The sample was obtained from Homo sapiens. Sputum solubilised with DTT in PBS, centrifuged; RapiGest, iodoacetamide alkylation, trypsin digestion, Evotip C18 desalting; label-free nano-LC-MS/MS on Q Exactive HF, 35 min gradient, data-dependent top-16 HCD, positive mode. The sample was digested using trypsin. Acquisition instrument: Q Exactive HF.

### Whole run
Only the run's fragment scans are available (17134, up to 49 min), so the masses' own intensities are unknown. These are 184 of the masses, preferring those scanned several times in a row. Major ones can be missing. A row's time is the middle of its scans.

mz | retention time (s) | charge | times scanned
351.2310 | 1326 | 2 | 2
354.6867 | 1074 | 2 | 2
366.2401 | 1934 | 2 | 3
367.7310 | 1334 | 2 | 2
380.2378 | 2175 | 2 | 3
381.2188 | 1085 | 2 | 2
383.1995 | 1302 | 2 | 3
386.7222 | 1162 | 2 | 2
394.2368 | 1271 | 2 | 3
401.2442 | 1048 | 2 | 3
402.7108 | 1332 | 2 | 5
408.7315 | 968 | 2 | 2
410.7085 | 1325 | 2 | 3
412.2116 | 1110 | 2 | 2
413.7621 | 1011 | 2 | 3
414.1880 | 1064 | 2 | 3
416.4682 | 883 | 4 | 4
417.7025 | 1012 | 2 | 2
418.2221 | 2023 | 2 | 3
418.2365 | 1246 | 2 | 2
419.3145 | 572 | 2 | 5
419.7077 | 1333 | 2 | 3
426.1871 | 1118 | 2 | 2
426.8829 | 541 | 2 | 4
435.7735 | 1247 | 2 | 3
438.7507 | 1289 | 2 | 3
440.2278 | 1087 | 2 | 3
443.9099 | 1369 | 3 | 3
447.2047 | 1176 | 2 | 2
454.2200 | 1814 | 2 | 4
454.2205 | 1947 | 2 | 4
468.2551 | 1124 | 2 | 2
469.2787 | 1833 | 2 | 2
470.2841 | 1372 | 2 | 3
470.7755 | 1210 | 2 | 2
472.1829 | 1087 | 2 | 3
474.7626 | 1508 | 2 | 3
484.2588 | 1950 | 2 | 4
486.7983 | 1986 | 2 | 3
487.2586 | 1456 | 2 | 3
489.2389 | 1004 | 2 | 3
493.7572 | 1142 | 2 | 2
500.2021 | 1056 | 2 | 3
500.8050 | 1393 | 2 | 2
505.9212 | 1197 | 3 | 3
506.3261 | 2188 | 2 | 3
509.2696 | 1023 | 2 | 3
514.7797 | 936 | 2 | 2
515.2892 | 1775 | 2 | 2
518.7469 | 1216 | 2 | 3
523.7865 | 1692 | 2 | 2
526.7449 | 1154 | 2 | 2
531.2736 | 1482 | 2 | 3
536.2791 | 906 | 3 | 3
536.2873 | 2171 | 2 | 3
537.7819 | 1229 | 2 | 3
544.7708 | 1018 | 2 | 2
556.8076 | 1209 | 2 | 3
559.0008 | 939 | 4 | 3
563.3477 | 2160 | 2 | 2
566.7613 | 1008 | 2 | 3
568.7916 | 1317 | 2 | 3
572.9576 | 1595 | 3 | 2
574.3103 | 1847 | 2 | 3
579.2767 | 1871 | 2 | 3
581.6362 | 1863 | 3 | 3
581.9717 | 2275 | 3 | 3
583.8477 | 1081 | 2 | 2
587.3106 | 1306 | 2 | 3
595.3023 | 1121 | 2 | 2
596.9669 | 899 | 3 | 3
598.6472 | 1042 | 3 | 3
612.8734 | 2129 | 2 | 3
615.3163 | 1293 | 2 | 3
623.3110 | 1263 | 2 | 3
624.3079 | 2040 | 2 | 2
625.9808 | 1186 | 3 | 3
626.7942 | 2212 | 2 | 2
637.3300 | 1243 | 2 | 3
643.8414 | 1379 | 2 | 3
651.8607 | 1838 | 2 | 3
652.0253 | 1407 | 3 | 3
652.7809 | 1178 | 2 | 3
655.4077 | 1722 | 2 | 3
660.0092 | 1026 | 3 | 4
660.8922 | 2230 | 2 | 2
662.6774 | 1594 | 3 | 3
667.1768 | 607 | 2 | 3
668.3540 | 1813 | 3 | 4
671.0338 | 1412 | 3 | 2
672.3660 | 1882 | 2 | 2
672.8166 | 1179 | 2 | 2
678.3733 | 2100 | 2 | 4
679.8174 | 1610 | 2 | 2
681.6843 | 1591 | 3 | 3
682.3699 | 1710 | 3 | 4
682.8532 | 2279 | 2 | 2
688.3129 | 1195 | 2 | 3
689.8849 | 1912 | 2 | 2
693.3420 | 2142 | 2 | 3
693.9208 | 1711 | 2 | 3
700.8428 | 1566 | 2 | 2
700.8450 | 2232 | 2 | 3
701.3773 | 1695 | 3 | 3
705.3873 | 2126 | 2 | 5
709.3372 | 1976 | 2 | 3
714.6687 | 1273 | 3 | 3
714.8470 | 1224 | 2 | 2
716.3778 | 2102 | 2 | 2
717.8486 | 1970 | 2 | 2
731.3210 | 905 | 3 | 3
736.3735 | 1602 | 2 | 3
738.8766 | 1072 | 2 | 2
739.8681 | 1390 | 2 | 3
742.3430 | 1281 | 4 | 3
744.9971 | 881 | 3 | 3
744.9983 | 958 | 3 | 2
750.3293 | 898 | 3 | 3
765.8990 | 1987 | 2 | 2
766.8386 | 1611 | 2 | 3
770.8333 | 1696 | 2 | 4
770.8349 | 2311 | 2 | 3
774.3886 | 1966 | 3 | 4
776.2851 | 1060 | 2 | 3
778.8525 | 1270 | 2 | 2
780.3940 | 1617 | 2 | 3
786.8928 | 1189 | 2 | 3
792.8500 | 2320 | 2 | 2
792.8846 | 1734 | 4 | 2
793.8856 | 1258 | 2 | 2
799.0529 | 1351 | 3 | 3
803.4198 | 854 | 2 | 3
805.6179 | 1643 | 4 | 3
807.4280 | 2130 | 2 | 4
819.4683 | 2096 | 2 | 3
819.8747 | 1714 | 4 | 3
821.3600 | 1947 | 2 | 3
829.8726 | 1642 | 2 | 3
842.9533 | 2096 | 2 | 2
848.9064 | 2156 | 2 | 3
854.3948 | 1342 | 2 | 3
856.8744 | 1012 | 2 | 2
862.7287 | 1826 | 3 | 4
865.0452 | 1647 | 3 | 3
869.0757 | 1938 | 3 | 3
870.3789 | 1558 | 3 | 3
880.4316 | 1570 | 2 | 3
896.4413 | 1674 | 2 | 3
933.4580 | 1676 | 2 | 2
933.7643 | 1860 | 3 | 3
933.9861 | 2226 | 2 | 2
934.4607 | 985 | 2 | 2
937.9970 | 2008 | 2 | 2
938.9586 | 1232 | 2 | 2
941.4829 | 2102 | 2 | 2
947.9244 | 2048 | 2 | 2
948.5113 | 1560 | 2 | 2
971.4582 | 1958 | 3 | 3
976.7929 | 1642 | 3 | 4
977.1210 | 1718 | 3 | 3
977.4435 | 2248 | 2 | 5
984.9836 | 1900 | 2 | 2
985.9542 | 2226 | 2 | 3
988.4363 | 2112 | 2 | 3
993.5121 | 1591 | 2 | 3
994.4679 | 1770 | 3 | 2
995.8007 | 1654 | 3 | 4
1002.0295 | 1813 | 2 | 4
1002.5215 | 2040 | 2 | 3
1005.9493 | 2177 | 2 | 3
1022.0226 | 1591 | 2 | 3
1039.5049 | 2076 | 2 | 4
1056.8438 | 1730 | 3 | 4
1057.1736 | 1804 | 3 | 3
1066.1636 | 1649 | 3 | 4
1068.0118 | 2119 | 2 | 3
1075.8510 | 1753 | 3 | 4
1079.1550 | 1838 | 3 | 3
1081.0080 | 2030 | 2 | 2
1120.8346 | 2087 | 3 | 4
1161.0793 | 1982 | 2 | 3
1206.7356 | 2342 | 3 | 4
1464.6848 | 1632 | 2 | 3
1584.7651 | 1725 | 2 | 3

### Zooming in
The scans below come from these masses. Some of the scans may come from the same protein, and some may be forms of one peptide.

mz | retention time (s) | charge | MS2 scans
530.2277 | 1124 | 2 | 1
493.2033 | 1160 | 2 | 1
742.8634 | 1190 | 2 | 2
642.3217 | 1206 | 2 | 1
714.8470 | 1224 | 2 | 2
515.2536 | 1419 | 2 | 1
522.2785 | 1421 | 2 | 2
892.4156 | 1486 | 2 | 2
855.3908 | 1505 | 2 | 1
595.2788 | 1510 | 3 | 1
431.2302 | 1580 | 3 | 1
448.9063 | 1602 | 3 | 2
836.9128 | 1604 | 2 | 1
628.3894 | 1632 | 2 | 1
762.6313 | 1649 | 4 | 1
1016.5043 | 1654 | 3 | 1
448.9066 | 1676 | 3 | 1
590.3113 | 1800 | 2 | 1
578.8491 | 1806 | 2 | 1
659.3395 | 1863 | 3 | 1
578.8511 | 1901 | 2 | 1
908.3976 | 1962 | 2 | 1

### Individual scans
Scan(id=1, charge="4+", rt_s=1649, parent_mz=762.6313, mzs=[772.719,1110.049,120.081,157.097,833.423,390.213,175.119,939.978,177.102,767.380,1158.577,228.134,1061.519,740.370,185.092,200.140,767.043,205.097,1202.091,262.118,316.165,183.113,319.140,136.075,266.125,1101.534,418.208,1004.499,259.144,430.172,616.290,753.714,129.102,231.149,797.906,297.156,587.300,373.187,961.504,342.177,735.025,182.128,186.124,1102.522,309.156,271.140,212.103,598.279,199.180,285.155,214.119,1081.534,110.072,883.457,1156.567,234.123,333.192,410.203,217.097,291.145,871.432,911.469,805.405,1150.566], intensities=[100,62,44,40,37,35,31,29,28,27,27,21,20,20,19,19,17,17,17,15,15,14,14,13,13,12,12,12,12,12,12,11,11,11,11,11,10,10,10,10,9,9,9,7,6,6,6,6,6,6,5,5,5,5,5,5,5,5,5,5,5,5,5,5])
Ranking:
1. GFGGVQVSPPNENVAIH(cam)NPFRPWWER	0.70
From: Alpha-amylase 1A (AMY1A, P0DUB6) (or a close relative), if the peptide is right
Peaks accounted for:
110.072,immonium H
120.081,immonium F
129.102,internal GV-CO
157.097,internal GV
175.119,y1+
177.102,a2+
185.092,internal SP
186.124,internal NV-CO
200.140,internal VQ-CO
205.097,b2+
212.103,internal PN
214.119,internal NV
228.134,internal VQ
234.123,a3+
262.118,b3+
285.155,internal GVQ
291.145,a4+
309.156,internal PPN
319.140,b4+
342.177,internal GGVQ
390.213,a5+
418.208,b5+
587.300,y8++
740.370,y17+++
772.719,y18+++
797.906,y11++
833.423,y12++
911.469,y6-H2O+
939.978,y14++
1004.499,y15++
1061.519,y16++
1101.534,y17-NH3++
1110.049,y17++
1156.567,y8-NH3+
1158.577,y18++
1202.091,y19++

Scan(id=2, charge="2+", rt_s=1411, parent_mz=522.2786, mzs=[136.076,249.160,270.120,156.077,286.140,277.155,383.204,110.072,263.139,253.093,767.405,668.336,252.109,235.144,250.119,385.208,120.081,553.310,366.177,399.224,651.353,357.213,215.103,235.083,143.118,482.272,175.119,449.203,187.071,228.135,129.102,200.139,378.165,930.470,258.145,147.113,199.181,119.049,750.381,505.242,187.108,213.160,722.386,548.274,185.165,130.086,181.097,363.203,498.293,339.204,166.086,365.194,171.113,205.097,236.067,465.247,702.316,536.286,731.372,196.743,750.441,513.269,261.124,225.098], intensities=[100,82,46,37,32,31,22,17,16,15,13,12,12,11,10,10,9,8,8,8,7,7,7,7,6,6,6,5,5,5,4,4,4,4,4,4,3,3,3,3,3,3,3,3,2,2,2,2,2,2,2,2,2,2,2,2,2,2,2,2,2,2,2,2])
Ranking:
1. IYVDAVINH	0.99
From: Alpha-amylase 1A (AMY1A, P0DUB6) (or a close relative)
Peaks accounted for:
110.072,immonium H
136.076,immonium Y
143.118,internal AV-CO
156.077,y1+
171.113,internal AV
185.165,internal VI-CO
187.071,internal DA
187.108,internal VD-CO
200.139,internal IN-CO
213.160,internal VI
215.103,internal VD
228.135,internal IN
235.144,internal YV-CO
249.160,a2+
252.109,y2-H2O+
253.093,y2-NH3+
263.139,internal YV
270.120,y2+
277.155,b2+
286.140,internal VDA
365.194,y3-H2O+
366.177,y3-NH3+
378.165,internal YVD
383.204,y3+
385.208,internal VDAV
399.224,internal DAVI
449.203,internal YVDA
465.247,y4-NH3+
482.272,y4+
536.286,y5-NH3+
553.310,y5+
668.336,y6+
750.381,y7-NH3+
767.405,y7+
930.470,y8+

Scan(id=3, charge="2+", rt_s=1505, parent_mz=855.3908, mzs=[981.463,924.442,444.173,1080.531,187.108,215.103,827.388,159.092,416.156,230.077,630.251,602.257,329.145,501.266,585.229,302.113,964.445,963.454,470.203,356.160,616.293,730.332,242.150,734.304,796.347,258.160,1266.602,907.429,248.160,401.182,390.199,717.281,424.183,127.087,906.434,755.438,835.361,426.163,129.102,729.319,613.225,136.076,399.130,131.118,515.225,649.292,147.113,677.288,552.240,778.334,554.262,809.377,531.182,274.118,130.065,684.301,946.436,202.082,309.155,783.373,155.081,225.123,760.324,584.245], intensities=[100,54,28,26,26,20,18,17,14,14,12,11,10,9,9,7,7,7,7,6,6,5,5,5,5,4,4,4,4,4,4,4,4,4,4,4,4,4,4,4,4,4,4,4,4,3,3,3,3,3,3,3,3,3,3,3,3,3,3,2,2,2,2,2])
Ranking:
1. DVNDWVGPPNDN(-nh3)GVTK	0.70
From: Alpha-amylase 1A (AMY1A, P0DUB6), if the peptide is right
Peaks accounted for:
127.087,internal GP-CO
129.102,y1-H2O+
147.113,y1+
155.081,internal GP
159.092,immonium W
187.108,a2+
202.082,internal ND-CO
215.103,b2+
230.077,internal ND
248.160,y2+
274.118,internal DW-CO
302.113,internal DW
309.155,internal PPN
329.145,b3+
401.182,internal DWV
416.156,internal NDW
424.183,internal PPND
426.163,b4-H2O+
444.173,b4+
501.266,y5+
515.225,internal VNDW
602.257,a5+
613.225,b5-NH3+
616.293,y6+
630.251,b5+
729.319,b6+
730.332,y7+
809.377,y8-H2O+
827.388,y8+
906.434,y9-H2O+
924.442,y9+
963.454,y10-H2O+
964.445,y10-NH3+
981.463,y10+
1080.531,y11+
1266.602,y12+

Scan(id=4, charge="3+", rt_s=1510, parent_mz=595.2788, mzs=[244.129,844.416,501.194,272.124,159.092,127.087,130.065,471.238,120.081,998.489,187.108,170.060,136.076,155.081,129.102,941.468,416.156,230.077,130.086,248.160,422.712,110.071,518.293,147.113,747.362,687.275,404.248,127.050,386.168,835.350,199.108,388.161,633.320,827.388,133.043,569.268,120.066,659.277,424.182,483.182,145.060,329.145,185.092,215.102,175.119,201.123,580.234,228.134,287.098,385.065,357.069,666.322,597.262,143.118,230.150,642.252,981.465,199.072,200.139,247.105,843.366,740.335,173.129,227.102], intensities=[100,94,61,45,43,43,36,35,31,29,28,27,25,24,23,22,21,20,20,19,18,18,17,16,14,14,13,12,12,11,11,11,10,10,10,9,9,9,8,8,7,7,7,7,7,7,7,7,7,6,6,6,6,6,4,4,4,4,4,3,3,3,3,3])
Ranking:
1. (cam)-DVNDWVGPPNDNGVTK	0.70
From: Alpha-amylase 1A (AMY1A, P0DUB6), if the peptide is right
Peaks accounted for:
127.087,internal GP-CO
129.102,y1-H2O+
130.086,y1-NH3+
145.060,a1+
147.113,y1+
155.081,internal GP
159.092,immonium W
173.129,internal VT-CO
201.123,internal VT
230.077,internal ND
230.150,y2-H2O+
244.129,a2+
248.160,y2+
272.124,b2+
287.098,internal DNG
329.145,internal VND
386.168,b3+
404.248,y4+
416.156,internal NDW
422.712,y8++
424.182,internal PPND
471.238,y9++
483.182,b4-H2O+
501.194,b4+
518.293,y5+
597.262,internal PNDNGV
633.320,y6+
659.277,a5+
687.275,b5+
747.362,y7+
827.388,y8-NH3+
843.366,b7+
844.416,y8+
941.468,y9+
981.465,y10-NH3+
998.489,y10+

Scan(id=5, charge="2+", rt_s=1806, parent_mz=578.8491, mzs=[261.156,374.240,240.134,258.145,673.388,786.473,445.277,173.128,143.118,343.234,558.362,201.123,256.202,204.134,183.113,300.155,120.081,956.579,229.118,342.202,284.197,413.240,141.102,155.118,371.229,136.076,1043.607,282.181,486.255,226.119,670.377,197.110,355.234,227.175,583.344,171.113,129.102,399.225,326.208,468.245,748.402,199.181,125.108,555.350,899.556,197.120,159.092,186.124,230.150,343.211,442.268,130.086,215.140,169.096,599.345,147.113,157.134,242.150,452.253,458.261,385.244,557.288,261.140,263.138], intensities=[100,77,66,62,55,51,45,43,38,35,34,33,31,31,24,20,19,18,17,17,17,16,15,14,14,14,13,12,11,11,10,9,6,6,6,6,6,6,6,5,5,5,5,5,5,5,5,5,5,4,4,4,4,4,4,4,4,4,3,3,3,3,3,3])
Ranking: unknown

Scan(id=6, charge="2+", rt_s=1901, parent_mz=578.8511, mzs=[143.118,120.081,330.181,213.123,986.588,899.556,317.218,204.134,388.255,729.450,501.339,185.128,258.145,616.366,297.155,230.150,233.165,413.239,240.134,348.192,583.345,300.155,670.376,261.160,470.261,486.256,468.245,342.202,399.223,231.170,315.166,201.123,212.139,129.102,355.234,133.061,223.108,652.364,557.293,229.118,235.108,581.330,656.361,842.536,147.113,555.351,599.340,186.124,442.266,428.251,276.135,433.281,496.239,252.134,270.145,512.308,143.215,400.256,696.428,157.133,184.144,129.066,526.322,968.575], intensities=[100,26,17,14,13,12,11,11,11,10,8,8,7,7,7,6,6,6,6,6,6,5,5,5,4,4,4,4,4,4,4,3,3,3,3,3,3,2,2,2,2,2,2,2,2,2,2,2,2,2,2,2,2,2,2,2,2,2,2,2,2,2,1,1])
Ranking:
1. (cam)-LSGLLDLALGK	0.85
From: Alpha-amylase 1A (AMY1A, P0DUB6)
Peaks accounted for:
129.102,y1-H2O+
143.118,a1+
147.113,y1+
157.133,internal LA-CO
185.128,internal LA
186.124,y2-H2O+
201.123,internal LD-CO
204.134,y2+
229.118,internal LD
230.150,a2+
240.134,b2-H2O+
258.145,b2+
297.155,b3-H2O+
300.155,internal DLA
315.166,b3+
317.218,y3+
342.202,internal LLD
355.234,internal LALG
388.255,y4+
399.223,internal GLLD
400.256,a4+
413.239,internal LDLA
428.251,b4+
501.339,y5+
599.340,y6-NH3+
616.366,y6+
656.361,b6+
729.450,y7+
842.536,y8+
899.556,y9+
968.575,y10-H2O+
986.588,y10+

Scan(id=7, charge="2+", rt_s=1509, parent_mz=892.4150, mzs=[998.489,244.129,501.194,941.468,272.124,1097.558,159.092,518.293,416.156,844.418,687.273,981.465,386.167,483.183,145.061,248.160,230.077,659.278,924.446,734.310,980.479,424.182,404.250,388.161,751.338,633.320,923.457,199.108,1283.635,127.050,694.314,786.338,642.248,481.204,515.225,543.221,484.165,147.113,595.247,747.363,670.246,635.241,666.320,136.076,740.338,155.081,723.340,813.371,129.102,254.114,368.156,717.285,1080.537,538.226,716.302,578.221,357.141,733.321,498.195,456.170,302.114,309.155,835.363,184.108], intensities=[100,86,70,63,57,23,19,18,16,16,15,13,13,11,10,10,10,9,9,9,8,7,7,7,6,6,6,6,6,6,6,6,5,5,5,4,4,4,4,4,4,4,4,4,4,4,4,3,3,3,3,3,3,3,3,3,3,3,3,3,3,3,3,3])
Ranking:
1. (cam)-DVNDWVGPPNDNGVTK	0.55
2. D(cam)VNDWVGPPNDNGVTK	0.15
Localization is not certain.
From: Alpha-amylase 1A (AMY1A, P0DUB6), if the peptide is right
Fragments explained for the leading candidate:
129.102,y1-H2O+
145.061,a1+
147.113,y1+
155.081,internal GP
159.092,immonium W
230.077,internal ND
244.129,a2+
248.160,y2+
254.114,b2-H2O+
272.124,b2+
302.114,internal DW
309.155,internal PPN
368.156,b3-H2O+
386.167,b3+
404.250,y4+
416.156,internal NDW
424.182,internal PPND
483.183,b4-H2O+
484.165,b4-NH3+
498.195,internal PNDNG
501.194,b4+
515.225,internal VNDW
518.293,y5+
538.226,internal PPNDN
595.247,internal PPNDNG
633.320,y6+
659.278,a5+
670.246,b5-NH3+
687.273,b5+
747.363,y7+
786.338,b6+
844.418,y8+
923.457,y9-H2O+
924.446,y9-NH3+
941.468,y9+
980.479,y10-H2O+
981.465,y10-NH3+
998.489,y10+
1080.537,y11-NH3+
1097.558,y11+
1283.635,y12+

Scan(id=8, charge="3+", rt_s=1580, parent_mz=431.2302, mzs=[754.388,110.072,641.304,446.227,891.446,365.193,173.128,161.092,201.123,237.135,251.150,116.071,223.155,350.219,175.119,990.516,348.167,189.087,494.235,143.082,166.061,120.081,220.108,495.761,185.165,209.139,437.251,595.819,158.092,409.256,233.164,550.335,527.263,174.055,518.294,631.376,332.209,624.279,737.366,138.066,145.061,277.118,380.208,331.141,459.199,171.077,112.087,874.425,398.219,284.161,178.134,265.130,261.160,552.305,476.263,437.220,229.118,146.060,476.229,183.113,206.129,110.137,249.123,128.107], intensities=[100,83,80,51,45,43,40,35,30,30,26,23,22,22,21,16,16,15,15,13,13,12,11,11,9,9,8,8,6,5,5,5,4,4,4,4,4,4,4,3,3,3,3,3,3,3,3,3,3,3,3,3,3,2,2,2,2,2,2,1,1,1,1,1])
Ranking:
1. TSIVHLFEW(kyn)R	0.90
From: Alpha-amylase 1A (AMY1A, P0DUB6) (or a close relative)
Peaks accounted for:
110.072,immonium H
112.087,immonium R-NH3
120.081,immonium F
158.092,y1-NH3+
161.092,a2+
171.077,b2-H2O+
173.128,internal SI-CO
175.119,y1+
183.113,internal SI-H2O
189.087,b2+
201.123,internal SI
209.139,internal VH-CO
223.155,internal HL-CO
233.164,internal LF-CO
237.135,internal VH
249.123,internal FE-CO
251.150,internal HL
261.160,internal LF
277.118,internal FE
284.161,b3-H2O+
348.167,y2-NH3+
350.219,internal IVH
365.193,y2+
398.219,internal HLF
437.220,y6-H2O++
437.251,internal SIVH
446.227,y6++
476.229,y3-H2O+
494.235,y3+
495.761,y7++
527.263,internal HLFE
552.305,y8++
595.819,y9++
624.279,y4-NH3+
641.304,y4+
737.366,y5-NH3+
754.388,y5+
874.425,y6-NH3+
891.446,y6+
990.516,y7+

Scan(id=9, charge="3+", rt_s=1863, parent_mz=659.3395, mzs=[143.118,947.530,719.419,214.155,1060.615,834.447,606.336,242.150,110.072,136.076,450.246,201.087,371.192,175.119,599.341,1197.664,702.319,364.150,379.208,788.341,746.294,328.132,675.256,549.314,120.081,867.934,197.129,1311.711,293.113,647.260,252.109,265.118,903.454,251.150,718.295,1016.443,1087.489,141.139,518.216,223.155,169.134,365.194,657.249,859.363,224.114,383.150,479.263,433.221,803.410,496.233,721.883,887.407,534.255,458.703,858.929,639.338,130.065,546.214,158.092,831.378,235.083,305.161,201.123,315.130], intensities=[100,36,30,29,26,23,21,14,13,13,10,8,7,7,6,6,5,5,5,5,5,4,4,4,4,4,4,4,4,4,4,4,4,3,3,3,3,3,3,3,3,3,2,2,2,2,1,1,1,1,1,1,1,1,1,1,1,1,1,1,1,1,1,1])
Ranking:
1. (cam)-IAEYMNHLIDIGVAGFR	0.85
From: Alpha-amylase 1A (AMY1A, P0DUB6) (or a close relative)
Peaks accounted for:
110.072,immonium H
120.081,immonium F
136.076,immonium Y
143.118,a1+
158.092,y1-NH3+
175.119,y1+
201.087,internal AE
214.155,a2+
223.155,internal HL-CO
224.114,internal NH-CO
242.150,b2+
251.150,internal HL
252.109,internal NH
265.118,internal EY-CO
293.113,internal EY
305.161,y2-NH3+
364.150,internal AEY
365.194,internal NHL
371.192,b3+
379.208,y3+
383.150,internal MNH
433.221,y4-NH3+
450.246,y4+
458.703,b7++
479.263,internal HLID
496.233,internal MNHL
534.255,b4+
546.214,internal YMNH
549.314,y5+
599.341,y11++
606.336,y6+
719.419,y7+
721.883,y13++
803.410,y14++
834.447,y8+
858.929,y15-H2O++
867.934,y15++
903.454,y16++
947.530,y9+
1060.615,y10+
1197.664,y11+
1311.711,y12+

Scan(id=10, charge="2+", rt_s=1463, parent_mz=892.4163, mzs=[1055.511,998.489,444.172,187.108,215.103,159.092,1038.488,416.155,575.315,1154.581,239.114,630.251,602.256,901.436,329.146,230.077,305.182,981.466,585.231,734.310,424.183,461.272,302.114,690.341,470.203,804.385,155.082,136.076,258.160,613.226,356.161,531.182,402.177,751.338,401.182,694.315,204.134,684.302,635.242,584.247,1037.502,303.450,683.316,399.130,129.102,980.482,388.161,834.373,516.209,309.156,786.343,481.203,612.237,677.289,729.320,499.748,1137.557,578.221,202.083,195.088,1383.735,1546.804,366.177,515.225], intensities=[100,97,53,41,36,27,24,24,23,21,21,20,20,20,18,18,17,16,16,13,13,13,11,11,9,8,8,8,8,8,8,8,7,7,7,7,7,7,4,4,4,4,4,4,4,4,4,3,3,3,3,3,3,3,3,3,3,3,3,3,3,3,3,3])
Ranking: none found

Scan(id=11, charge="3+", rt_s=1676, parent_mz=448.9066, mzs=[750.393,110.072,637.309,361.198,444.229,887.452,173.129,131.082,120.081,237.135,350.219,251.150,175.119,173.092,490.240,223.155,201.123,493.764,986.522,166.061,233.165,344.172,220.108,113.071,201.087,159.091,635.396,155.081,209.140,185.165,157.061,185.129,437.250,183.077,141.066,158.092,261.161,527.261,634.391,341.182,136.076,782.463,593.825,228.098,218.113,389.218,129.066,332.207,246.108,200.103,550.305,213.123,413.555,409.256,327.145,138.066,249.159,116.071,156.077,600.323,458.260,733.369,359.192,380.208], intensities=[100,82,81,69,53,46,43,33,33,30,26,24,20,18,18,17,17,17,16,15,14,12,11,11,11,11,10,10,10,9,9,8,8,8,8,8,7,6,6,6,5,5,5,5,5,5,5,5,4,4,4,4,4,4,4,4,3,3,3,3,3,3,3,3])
Ranking:
1. (cam)-TSIVHLFEWR	0.85
From: Alpha-amylase 1A (AMY1A, P0DUB6) (or a close relative)
Peaks accounted for:
110.072,immonium H
120.081,immonium F
131.082,a1+
158.092,y1-NH3+
159.091,immonium W
173.129,internal SI-CO
175.119,y1+
201.123,internal SI
209.140,internal VH-CO
218.113,a2+
223.155,internal HL-CO
228.098,b2-H2O+
233.165,internal LF-CO
237.135,internal VH
246.108,b2+
251.150,internal HL
261.161,internal LF
341.182,b3-H2O+
344.172,y2-NH3+
350.219,internal IVH
359.192,b3+
361.198,y2+
437.250,internal SIVH
444.229,y6++
458.260,b4+
490.240,y3+
493.764,y7++
527.261,internal HLFE
550.305,y8++
593.825,y9++
637.309,y4+
733.369,y5-NH3+
750.393,y5+
887.452,y6+
986.522,y7+

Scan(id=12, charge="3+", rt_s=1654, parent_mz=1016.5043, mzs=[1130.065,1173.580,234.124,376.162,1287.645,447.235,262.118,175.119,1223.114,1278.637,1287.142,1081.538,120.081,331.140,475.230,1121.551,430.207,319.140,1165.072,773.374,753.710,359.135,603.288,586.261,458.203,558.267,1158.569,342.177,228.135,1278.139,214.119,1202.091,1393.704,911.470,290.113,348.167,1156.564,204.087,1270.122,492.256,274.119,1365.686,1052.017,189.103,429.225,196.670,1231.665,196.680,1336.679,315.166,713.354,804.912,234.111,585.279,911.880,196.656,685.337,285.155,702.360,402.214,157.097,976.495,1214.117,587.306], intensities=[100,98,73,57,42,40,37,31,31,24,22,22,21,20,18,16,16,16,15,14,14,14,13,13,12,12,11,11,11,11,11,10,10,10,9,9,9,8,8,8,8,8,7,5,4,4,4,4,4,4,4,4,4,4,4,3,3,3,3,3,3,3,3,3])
Ranking:
1. (cam)-GFGGVQVSPPNENVAIHNPFRPWWER	0.75
From: Alpha-amylase 1A (AMY1A, P0DUB6) (or a close relative), if the peptide is right
Peaks accounted for:
120.081,immonium F
157.097,internal GV
175.119,y1+
214.119,internal NV
228.135,internal VQ
234.124,a2+
262.118,b2+
285.155,internal GVQ
315.166,internal QVS
319.140,b3+
342.177,internal GGVQ
348.167,a4+
376.162,b4+
447.235,a5+
475.230,b5+
585.279,b6-H2O+
586.261,b6-NH3+
587.306,y8++
603.288,b6+
685.337,b7-NH3+
702.360,b7+
773.374,y5+
804.912,y12++
911.470,y14++
1081.538,y17++
1121.551,y18-NH3++
1130.065,y18++
1156.564,y8-NH3+
1165.072,y19-NH3++
1214.117,y20-H2O++
1223.114,y20++
1278.139,y21-H2O++
1278.637,y21-NH3++
1287.142,y21++
1287.645,y9+
1336.679,y22++
1393.704,y24++

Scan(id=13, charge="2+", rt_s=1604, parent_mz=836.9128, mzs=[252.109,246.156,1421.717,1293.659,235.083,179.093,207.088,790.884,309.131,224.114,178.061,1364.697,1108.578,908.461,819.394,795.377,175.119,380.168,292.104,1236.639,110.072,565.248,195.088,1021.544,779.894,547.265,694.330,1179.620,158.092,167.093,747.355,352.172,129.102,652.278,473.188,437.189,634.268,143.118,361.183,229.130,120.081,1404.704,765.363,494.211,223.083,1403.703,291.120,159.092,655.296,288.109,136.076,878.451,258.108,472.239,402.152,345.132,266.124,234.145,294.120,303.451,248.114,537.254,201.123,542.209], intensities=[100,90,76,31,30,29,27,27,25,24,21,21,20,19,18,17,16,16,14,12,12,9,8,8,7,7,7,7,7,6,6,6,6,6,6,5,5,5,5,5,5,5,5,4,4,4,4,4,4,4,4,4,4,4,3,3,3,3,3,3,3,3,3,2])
Ranking:
1. (cam)-GHGAGGASILTFWDAR	0.75
2. GH(cam)GAGGASILTFWDAR	0.10
Localization is not certain.
From: Alpha-amylase 1A (AMY1A, P0DUB6) (or a close relative)
Fragments explained for the leading candidate:
110.072,immonium H
120.081,immonium F
158.092,y1-NH3+
159.092,immonium W
167.093,internal HG-CO
175.119,y1+
195.088,internal HG
201.123,internal SI
224.114,a2+
229.130,y2-NH3+
246.156,y2+
252.109,b2+
266.124,internal HGA
291.120,b3-H2O+
309.131,b3+
352.172,a4+
361.183,y3+
380.168,b4+
437.189,b5+
494.211,b6+
537.254,a7+
547.265,y4+
565.248,b7+
634.268,b8-H2O+
652.278,b8+
694.330,y5+
747.355,b9-H2O+
765.363,b9+
779.894,y15++
795.377,y6+
878.451,b10+
908.461,y7+
1021.544,y8+
1108.578,y9+
1179.620,y10+
1236.639,y11+
1293.659,y12+
1364.697,y13+
1403.703,y14-H2O+
1404.704,y14-H2O+ 13C
1421.717,y14+

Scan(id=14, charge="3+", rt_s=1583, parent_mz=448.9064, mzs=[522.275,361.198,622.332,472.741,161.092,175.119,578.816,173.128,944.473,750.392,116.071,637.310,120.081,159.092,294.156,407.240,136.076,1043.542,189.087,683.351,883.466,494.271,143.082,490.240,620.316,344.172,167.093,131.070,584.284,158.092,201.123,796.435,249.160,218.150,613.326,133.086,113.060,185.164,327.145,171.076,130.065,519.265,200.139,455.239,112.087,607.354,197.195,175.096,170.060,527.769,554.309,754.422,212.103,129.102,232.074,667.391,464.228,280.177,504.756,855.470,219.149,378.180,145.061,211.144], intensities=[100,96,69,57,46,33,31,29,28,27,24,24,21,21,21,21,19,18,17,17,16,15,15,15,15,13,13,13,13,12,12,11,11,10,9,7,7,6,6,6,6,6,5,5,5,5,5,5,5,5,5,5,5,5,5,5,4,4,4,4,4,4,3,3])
The same precursor as scan 11, but 2 min earlier. A modification may sit on another residue here, which would move the fragments between the two sites. Recurring here: that scan's y1+, y2+, y3+, y4+ and y5+.
Ranking:
1. TSIVH(cam)LFEWR	0.90
From: Alpha-amylase 1A (AMY1A, P0DUB6) (or a close relative)
Peaks accounted for:
112.087,immonium R-NH3
120.081,immonium F
158.092,y1-NH3+
159.092,immonium W
161.092,a2+
171.076,b2-H2O+
173.128,internal SI-CO
175.119,y1+
189.087,b2+
201.123,internal SI
294.156,internal VH(cam)
344.172,y2-NH3+
361.198,y2+
407.240,internal IVH(cam)
455.239,internal H(cam)LF
464.228,y6-NH3++
472.741,y6++
490.240,y3+
494.271,internal SIVH(cam)
522.275,y7++
554.309,internal VH(cam)LF
578.816,y8++
584.284,internal H(cam)LFE
613.326,y9-H2O++
622.332,y9++
637.310,y4+
750.392,y5+
855.470,b7+
944.473,y6+
1043.542,y7+

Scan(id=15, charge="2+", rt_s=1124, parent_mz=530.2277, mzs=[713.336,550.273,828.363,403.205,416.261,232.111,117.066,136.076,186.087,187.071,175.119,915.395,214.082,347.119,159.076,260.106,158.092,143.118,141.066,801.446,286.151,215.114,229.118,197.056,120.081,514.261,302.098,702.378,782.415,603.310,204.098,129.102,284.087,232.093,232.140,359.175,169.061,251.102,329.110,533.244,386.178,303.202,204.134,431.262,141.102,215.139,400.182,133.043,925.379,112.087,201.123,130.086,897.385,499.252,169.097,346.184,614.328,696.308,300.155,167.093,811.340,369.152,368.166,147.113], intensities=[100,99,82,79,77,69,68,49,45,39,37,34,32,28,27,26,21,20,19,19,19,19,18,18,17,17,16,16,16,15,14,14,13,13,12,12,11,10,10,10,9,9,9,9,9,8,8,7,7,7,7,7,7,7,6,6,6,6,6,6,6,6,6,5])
Ranking:
1. (cam)-SSDYFGNGR	0.85
From: Alpha-amylase 1A (AMY1A, P0DUB6) (or a close relative)
Peaks accounted for:
112.087,immonium R-NH3
117.066,a1+
120.081,immonium F
136.076,immonium Y
158.092,y1-NH3+
175.119,y1+
204.098,a2+
214.082,b2-H2O+
215.114,y2-NH3+
232.093,b2+
232.140,y2+
329.110,b3-H2O+
346.184,y3+
347.119,b3+
386.178,y4-NH3+
403.205,y4+
533.244,y5-NH3+
550.273,y5+
696.308,y6-NH3+
713.336,y6+
811.340,y7-NH3+
828.363,y7+
897.385,y8-H2O+
915.395,y8+

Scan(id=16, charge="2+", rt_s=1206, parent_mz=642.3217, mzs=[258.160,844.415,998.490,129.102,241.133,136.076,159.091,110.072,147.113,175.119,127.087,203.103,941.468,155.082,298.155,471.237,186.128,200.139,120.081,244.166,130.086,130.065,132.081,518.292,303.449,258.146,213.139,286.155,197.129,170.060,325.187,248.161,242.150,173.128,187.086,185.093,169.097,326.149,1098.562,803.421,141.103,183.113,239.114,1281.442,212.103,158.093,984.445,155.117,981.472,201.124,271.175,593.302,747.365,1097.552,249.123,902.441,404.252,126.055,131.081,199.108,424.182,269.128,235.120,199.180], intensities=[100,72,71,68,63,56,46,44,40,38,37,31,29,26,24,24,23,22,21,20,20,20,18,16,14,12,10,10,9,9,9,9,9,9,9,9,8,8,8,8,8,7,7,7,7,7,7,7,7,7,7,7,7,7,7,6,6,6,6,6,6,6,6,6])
Ranking:
1. WVGPPNDNGVTK	0.99
From: Alpha-amylase 1A (AMY1A, P0DUB6)
Peaks accounted for:
129.102,y1-H2O+
130.086,y1-NH3+
147.113,y1+
159.091,immonium W
248.161,y2+
258.146,internal GVT
258.160,a2+
286.155,b2+
404.252,y4+
424.182,internal PPND
471.237,y9++
518.292,y5+
747.365,y7+
844.415,y8+
941.468,y9+
981.472,y10-NH3+
998.490,y10+
1097.552,y11+
1098.562,y11+ 13C

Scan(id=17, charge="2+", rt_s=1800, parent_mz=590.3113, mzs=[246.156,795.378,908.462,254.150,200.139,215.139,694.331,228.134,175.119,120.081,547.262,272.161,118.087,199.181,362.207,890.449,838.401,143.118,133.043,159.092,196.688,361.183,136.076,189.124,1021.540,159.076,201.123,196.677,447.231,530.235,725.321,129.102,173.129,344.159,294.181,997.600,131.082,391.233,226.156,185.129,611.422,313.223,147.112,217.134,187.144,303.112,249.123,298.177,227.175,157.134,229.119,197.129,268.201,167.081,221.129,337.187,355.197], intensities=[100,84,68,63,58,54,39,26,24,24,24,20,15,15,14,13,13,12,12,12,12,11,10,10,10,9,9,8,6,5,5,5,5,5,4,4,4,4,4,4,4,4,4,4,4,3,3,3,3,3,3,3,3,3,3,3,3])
Ranking:
1. ASILTFWDAR	0.99
From: Alpha-amylase 1A (AMY1A, P0DUB6) (or a close relative)
Peaks accounted for:
120.081,immonium F
131.082,a2+
159.076,b2+
159.092,immonium W
173.129,internal SI-CO
175.119,y1+
187.144,internal LT-CO
197.129,internal LT-H2O
199.181,internal IL-CO
201.123,internal SI
215.139,internal LT
221.129,internal TF-CO
227.175,internal IL
246.156,y2+
249.123,internal TF
254.150,b3-H2O+
272.161,b3+
344.159,y3-NH3+
361.183,y3+
362.207,internal LTF
530.235,y4-NH3+
547.262,y4+
694.331,y5+
795.378,y6+
890.449,y7-H2O+
908.462,y7+
1021.540,y8+

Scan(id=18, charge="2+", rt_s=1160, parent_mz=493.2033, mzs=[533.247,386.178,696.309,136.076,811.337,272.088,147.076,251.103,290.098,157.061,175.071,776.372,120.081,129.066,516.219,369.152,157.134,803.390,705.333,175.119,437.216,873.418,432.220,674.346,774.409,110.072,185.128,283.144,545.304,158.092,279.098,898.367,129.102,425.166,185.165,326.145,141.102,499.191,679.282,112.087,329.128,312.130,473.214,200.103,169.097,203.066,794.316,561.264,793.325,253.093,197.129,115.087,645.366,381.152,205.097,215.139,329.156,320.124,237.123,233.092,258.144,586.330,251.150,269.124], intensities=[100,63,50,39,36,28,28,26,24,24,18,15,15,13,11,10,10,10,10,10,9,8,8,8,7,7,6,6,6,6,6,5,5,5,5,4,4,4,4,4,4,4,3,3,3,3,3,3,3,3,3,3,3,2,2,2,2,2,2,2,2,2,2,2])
Ranking:
1. SSDYFGN(-nh3)GR	0.75
From: Alpha-amylase 1A (AMY1A, P0DUB6) (or a close relative), if the peptide is right
Peaks accounted for:
112.087,immonium R-NH3
120.081,immonium F
136.076,immonium Y
147.076,a2+
157.061,b2-H2O+
158.092,y1-NH3+
175.071,b2+
175.119,y1+
203.066,internal SD
205.097,internal FG
251.103,internal DY-CO
272.088,b3-H2O+
279.098,internal DY
290.098,b3+
312.130,y3-NH3+
329.156,y3+
369.152,y4-NH3+
386.178,y4+
516.219,y5-NH3+
533.247,y5+
679.282,y6-NH3+
696.309,y6+
793.325,y7-H2O+
794.316,y7-NH3+
811.337,y7+
898.367,y8+

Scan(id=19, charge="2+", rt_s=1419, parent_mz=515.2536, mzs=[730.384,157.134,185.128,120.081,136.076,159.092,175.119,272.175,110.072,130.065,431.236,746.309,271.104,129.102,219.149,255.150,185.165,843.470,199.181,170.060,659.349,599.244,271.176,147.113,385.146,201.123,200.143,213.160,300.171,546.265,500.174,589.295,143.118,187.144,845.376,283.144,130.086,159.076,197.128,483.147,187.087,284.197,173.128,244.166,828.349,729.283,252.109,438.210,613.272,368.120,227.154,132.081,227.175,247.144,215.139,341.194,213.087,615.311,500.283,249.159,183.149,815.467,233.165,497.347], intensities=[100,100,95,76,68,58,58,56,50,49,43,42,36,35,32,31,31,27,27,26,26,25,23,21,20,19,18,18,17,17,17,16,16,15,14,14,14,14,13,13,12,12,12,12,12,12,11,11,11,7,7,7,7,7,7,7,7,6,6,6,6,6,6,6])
Ranking:
1. ALVFVDNHD	0.99
From: Alpha-amylase 1A (AMY1A, P0DUB6) (or a close relative)
Peaks accounted for:
110.072,immonium H
120.081,immonium F
157.134,a2+
185.128,b2+
271.104,y2+
284.197,b3+
368.120,y3-NH3+
385.146,y3+
483.147,y4-NH3+
500.174,y4+
599.244,y5+
729.283,y6-NH3+
746.309,y6+
828.349,y7-NH3+
845.376,y7+

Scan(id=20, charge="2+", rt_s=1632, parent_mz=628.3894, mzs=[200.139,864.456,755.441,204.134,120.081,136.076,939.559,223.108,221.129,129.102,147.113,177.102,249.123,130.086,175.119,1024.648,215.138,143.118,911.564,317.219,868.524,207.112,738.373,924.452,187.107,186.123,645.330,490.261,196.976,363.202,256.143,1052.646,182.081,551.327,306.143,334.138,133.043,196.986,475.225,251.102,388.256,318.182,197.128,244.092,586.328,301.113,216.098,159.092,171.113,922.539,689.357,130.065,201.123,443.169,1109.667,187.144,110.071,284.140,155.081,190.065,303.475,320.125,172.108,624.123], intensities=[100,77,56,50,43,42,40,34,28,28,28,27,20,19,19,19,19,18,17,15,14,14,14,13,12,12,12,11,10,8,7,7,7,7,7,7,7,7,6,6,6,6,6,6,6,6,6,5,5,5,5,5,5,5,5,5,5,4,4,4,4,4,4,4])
Compared with scan 6, the neutral mass is about 99.08 Da heavier. Recurring here: that scan's y1+, y2+, y3+ and y4+. Shifted by that mass: scan 6's b6+ to 755.441 (b7+ here).
Ranking:
1. RLSGLLDLALGK	0.90
From: Alpha-amylase 1A (AMY1A, P0DUB6)
Peaks accounted for:
129.102,y1-H2O+
130.086,y1-NH3+
147.113,y1+
186.123,y2-H2O+
187.107,y2-NH3+
204.134,y2+
317.219,y3+
388.256,y4+
755.441,b7+
868.524,b8+
911.564,a9+
922.539,b9-NH3+
939.559,b9+
1024.648,a10+
1052.646,b10+
1109.667,b11+

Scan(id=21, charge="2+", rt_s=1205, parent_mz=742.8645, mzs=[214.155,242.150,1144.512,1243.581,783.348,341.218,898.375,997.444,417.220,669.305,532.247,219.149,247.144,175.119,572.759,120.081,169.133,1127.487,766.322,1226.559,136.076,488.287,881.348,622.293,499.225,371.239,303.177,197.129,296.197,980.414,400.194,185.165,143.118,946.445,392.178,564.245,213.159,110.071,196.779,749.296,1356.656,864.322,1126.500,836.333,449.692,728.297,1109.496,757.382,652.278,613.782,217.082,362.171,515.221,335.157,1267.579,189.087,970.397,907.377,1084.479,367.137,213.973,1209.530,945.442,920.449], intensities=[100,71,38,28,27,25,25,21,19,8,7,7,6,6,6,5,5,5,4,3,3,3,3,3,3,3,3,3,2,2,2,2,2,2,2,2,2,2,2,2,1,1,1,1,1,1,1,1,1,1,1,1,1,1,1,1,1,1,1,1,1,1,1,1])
Ranking:
1. (cam)-ALVFVDNHDNQR	0.90
From: Alpha-amylase 1A (AMY1A, P0DUB6) (or a close relative)
Peaks accounted for:
110.071,immonium H
120.081,immonium F
175.119,y1+
185.165,internal LV-CO
213.159,internal LV
214.155,a2+
219.149,internal VF-CO
242.150,b2+
247.144,internal VF
303.177,y2+
341.218,b3+
362.171,internal FVD
367.137,internal DNH
392.178,y6++
400.194,y3-NH3+
417.220,y3+
449.692,y7++
488.287,b4+
499.225,y8++
515.221,y4-NH3+
532.247,y4+
564.245,y9-NH3++
572.759,y9++
613.782,y10-NH3++
622.293,y10++
652.278,y5-NH3+
669.305,y5+
766.322,y6-NH3+
783.348,y6+
881.348,y7-NH3+
898.375,y7+
980.414,y8-NH3+
997.444,y8+
1126.500,y9-H2O+
1127.487,y9-NH3+
1144.512,y9+
1226.559,y10-NH3+
1243.581,y10+
1356.656,y11+

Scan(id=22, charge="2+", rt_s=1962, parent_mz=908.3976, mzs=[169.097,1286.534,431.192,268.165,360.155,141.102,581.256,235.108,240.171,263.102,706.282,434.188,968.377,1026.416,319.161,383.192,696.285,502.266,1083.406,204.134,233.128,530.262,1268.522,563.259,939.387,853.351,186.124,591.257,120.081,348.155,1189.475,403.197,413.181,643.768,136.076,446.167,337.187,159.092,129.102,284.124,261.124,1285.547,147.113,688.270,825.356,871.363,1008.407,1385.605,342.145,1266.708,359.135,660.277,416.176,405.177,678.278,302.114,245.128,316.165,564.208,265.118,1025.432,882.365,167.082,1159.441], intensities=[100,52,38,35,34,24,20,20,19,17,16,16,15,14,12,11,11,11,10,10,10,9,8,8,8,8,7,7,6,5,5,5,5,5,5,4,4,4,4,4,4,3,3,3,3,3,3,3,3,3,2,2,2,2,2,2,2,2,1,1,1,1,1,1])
Ranking:
1. DFPAVPYSGWDFN(deam)DGK	0.99
From: Alpha-amylase 1A (AMY1A, P0DUB6) (or a close relative)
Peaks accounted for:
120.081,immonium F
129.102,y1-H2O+
136.076,immonium Y
141.102,internal PA-CO
147.113,y1+
159.092,immonium W
169.097,internal PA
186.124,y2-H2O+
204.134,y2+
233.128,internal PY-CO
235.108,a2+
245.128,internal FP
261.124,internal PY
263.102,b2+
268.165,internal PAV
302.114,internal WD
316.165,internal FPA
319.161,y3+
342.145,b3-H2O+
348.155,internal PYS
359.135,internal GWD
360.155,b3+
403.197,a4+
405.177,internal PYSG
413.181,b4-H2O+
416.176,y4-H2O+
431.192,b4+
434.188,y4+
446.167,internal SGWD
502.266,a5+
530.262,b5+
564.208,internal WDFN(deam)
581.256,y5+
591.257,internal PYSGW
643.768,y11++
678.278,y6-H2O+
696.285,y6+
706.282,internal PYSGWD
882.365,y7+
939.387,y8+
1008.407,y9-H2O+
1026.416,y9+
1189.475,y10+
1268.522,y11-H2O+
1286.534,y11+
1385.605,y12+

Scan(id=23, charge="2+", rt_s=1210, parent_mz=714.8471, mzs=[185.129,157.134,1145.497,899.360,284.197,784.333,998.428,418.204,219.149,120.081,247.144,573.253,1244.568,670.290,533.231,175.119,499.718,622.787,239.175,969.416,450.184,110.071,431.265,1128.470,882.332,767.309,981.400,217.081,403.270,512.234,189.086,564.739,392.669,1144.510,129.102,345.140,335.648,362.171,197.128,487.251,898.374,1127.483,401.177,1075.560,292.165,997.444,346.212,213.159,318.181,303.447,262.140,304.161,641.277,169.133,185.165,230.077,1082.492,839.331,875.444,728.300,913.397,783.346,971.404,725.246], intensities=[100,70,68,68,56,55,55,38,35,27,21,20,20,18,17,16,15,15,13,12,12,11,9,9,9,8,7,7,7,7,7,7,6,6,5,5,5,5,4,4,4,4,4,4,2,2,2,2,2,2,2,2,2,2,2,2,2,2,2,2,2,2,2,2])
Compared with scan 19, the neutral mass is about 399.19 Da heavier. Shared peaks include scan 19's b2+ and b3+. Shifted by that mass: scan 19's y2+ to 670.290 (y5+ here), y3+ to 784.333 (y6+ here), y4+ to 899.360 (y7+ here), y5+ to 998.428 (y8+ here), y6+ to 1145.497 (y9+ here).
Ranking:
1. ALVFVDNHDNQ(deam)R	0.99
From: Alpha-amylase 1A (AMY1A, P0DUB6) (or a close relative)
Peaks accounted for:
110.071,immonium H
120.081,immonium F
157.134,a2+
175.119,y1+
185.129,b2+
185.165,internal LV-CO
213.159,internal LV
219.149,internal VF-CO
230.077,internal DN
247.144,internal VF
284.197,b3+
304.161,y2+
346.212,internal VFV
362.171,internal FVD
392.669,y6++
401.177,y3-NH3+
403.270,a4+
418.204,y3+
431.265,b4+
450.184,y7++
499.718,y8++
533.231,y4+
564.739,y9-NH3++
573.253,y9++
622.787,y10++
670.290,y5+
767.309,y6-NH3+
784.333,y6+
882.332,y7-NH3+
899.360,y7+
981.400,y8-NH3+
998.428,y8+
1127.483,y9-H2O+
1128.470,y9-NH3+
1145.497,y9+
1244.568,y10+

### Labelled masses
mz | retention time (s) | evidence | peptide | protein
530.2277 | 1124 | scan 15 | (cam)-SSDYFGNGR | AMY1A (or a close relative)
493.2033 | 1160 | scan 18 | SSDYFGN(-nh3)GR (uncertain) | AMY1A (or a close relative), if the peptide is right
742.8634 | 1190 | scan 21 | (cam)-ALVFVDNHDNQR | AMY1A (or a close relative)
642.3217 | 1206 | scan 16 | WVGPPNDNGVTK | AMY1A
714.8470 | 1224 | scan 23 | ALVFVDNHDNQ(deam)R | AMY1A (or a close relative)
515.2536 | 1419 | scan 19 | ALVFVDNHD | AMY1A (or a close relative)
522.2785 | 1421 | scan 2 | IYVDAVINH | AMY1A (or a close relative)
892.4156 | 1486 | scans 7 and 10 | (cam)-DVNDWVGPPNDNGVTK (uncertain) | AMY1A, if the peptide is right
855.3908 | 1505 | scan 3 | DVNDWVGPPNDN(-nh3)GVTK (uncertain) | AMY1A, if the peptide is right
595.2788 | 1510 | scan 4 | (cam)-DVNDWVGPPNDNGVTK (uncertain) | AMY1A, if the peptide is right
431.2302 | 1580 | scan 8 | TSIVHLFEW(kyn)R | AMY1A (or a close relative)
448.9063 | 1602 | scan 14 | TSIVH(cam)LFEWR | AMY1A (or a close relative)
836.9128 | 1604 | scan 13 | (cam)-GHGAGGASILTFWDAR (site uncertain) | AMY1A (or a close relative)
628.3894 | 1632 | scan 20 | RLSGLLDLALGK | AMY1A
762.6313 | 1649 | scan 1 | GFGGVQVSPPNENVAIH(cam)NPFRPWWER (uncertain) | AMY1A (or a close relative), if the peptide is right
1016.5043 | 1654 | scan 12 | (cam)-GFGGVQVSPPNENVAIHNPFRPWWER (uncertain) | AMY1A (or a close relative), if the peptide is right
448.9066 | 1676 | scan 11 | (cam)-TSIVHLFEWR | AMY1A (or a close relative)
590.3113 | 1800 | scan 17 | ASILTFWDAR | AMY1A (or a close relative)
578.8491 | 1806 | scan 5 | no label | -
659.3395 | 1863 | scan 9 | (cam)-IAEYMNHLIDIGVAGFR | AMY1A (or a close relative)
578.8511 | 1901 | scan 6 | (cam)-LSGLLDLALGK | AMY1A
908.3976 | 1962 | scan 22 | DFPAVPYSGWDFN(deam)DGK | AMY1A (or a close relative)

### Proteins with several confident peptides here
- Scans 2, 6, 8, 9, 11, 13, 14, 15, 16, 17, 19, 20, 21, 22 and 23: 12 peptides of Alpha-amylase 1A (AMY1A, P0DUB6). These scans cover residues 26-35, 108-116, 140-155, 176-187, 194-210, 259-267, 307-334 and 372-383 of its 511 residues. 9 of the peptides could also come from a close relative. Scans 1, 3, 4, 7, 12 and 18 may belong here too.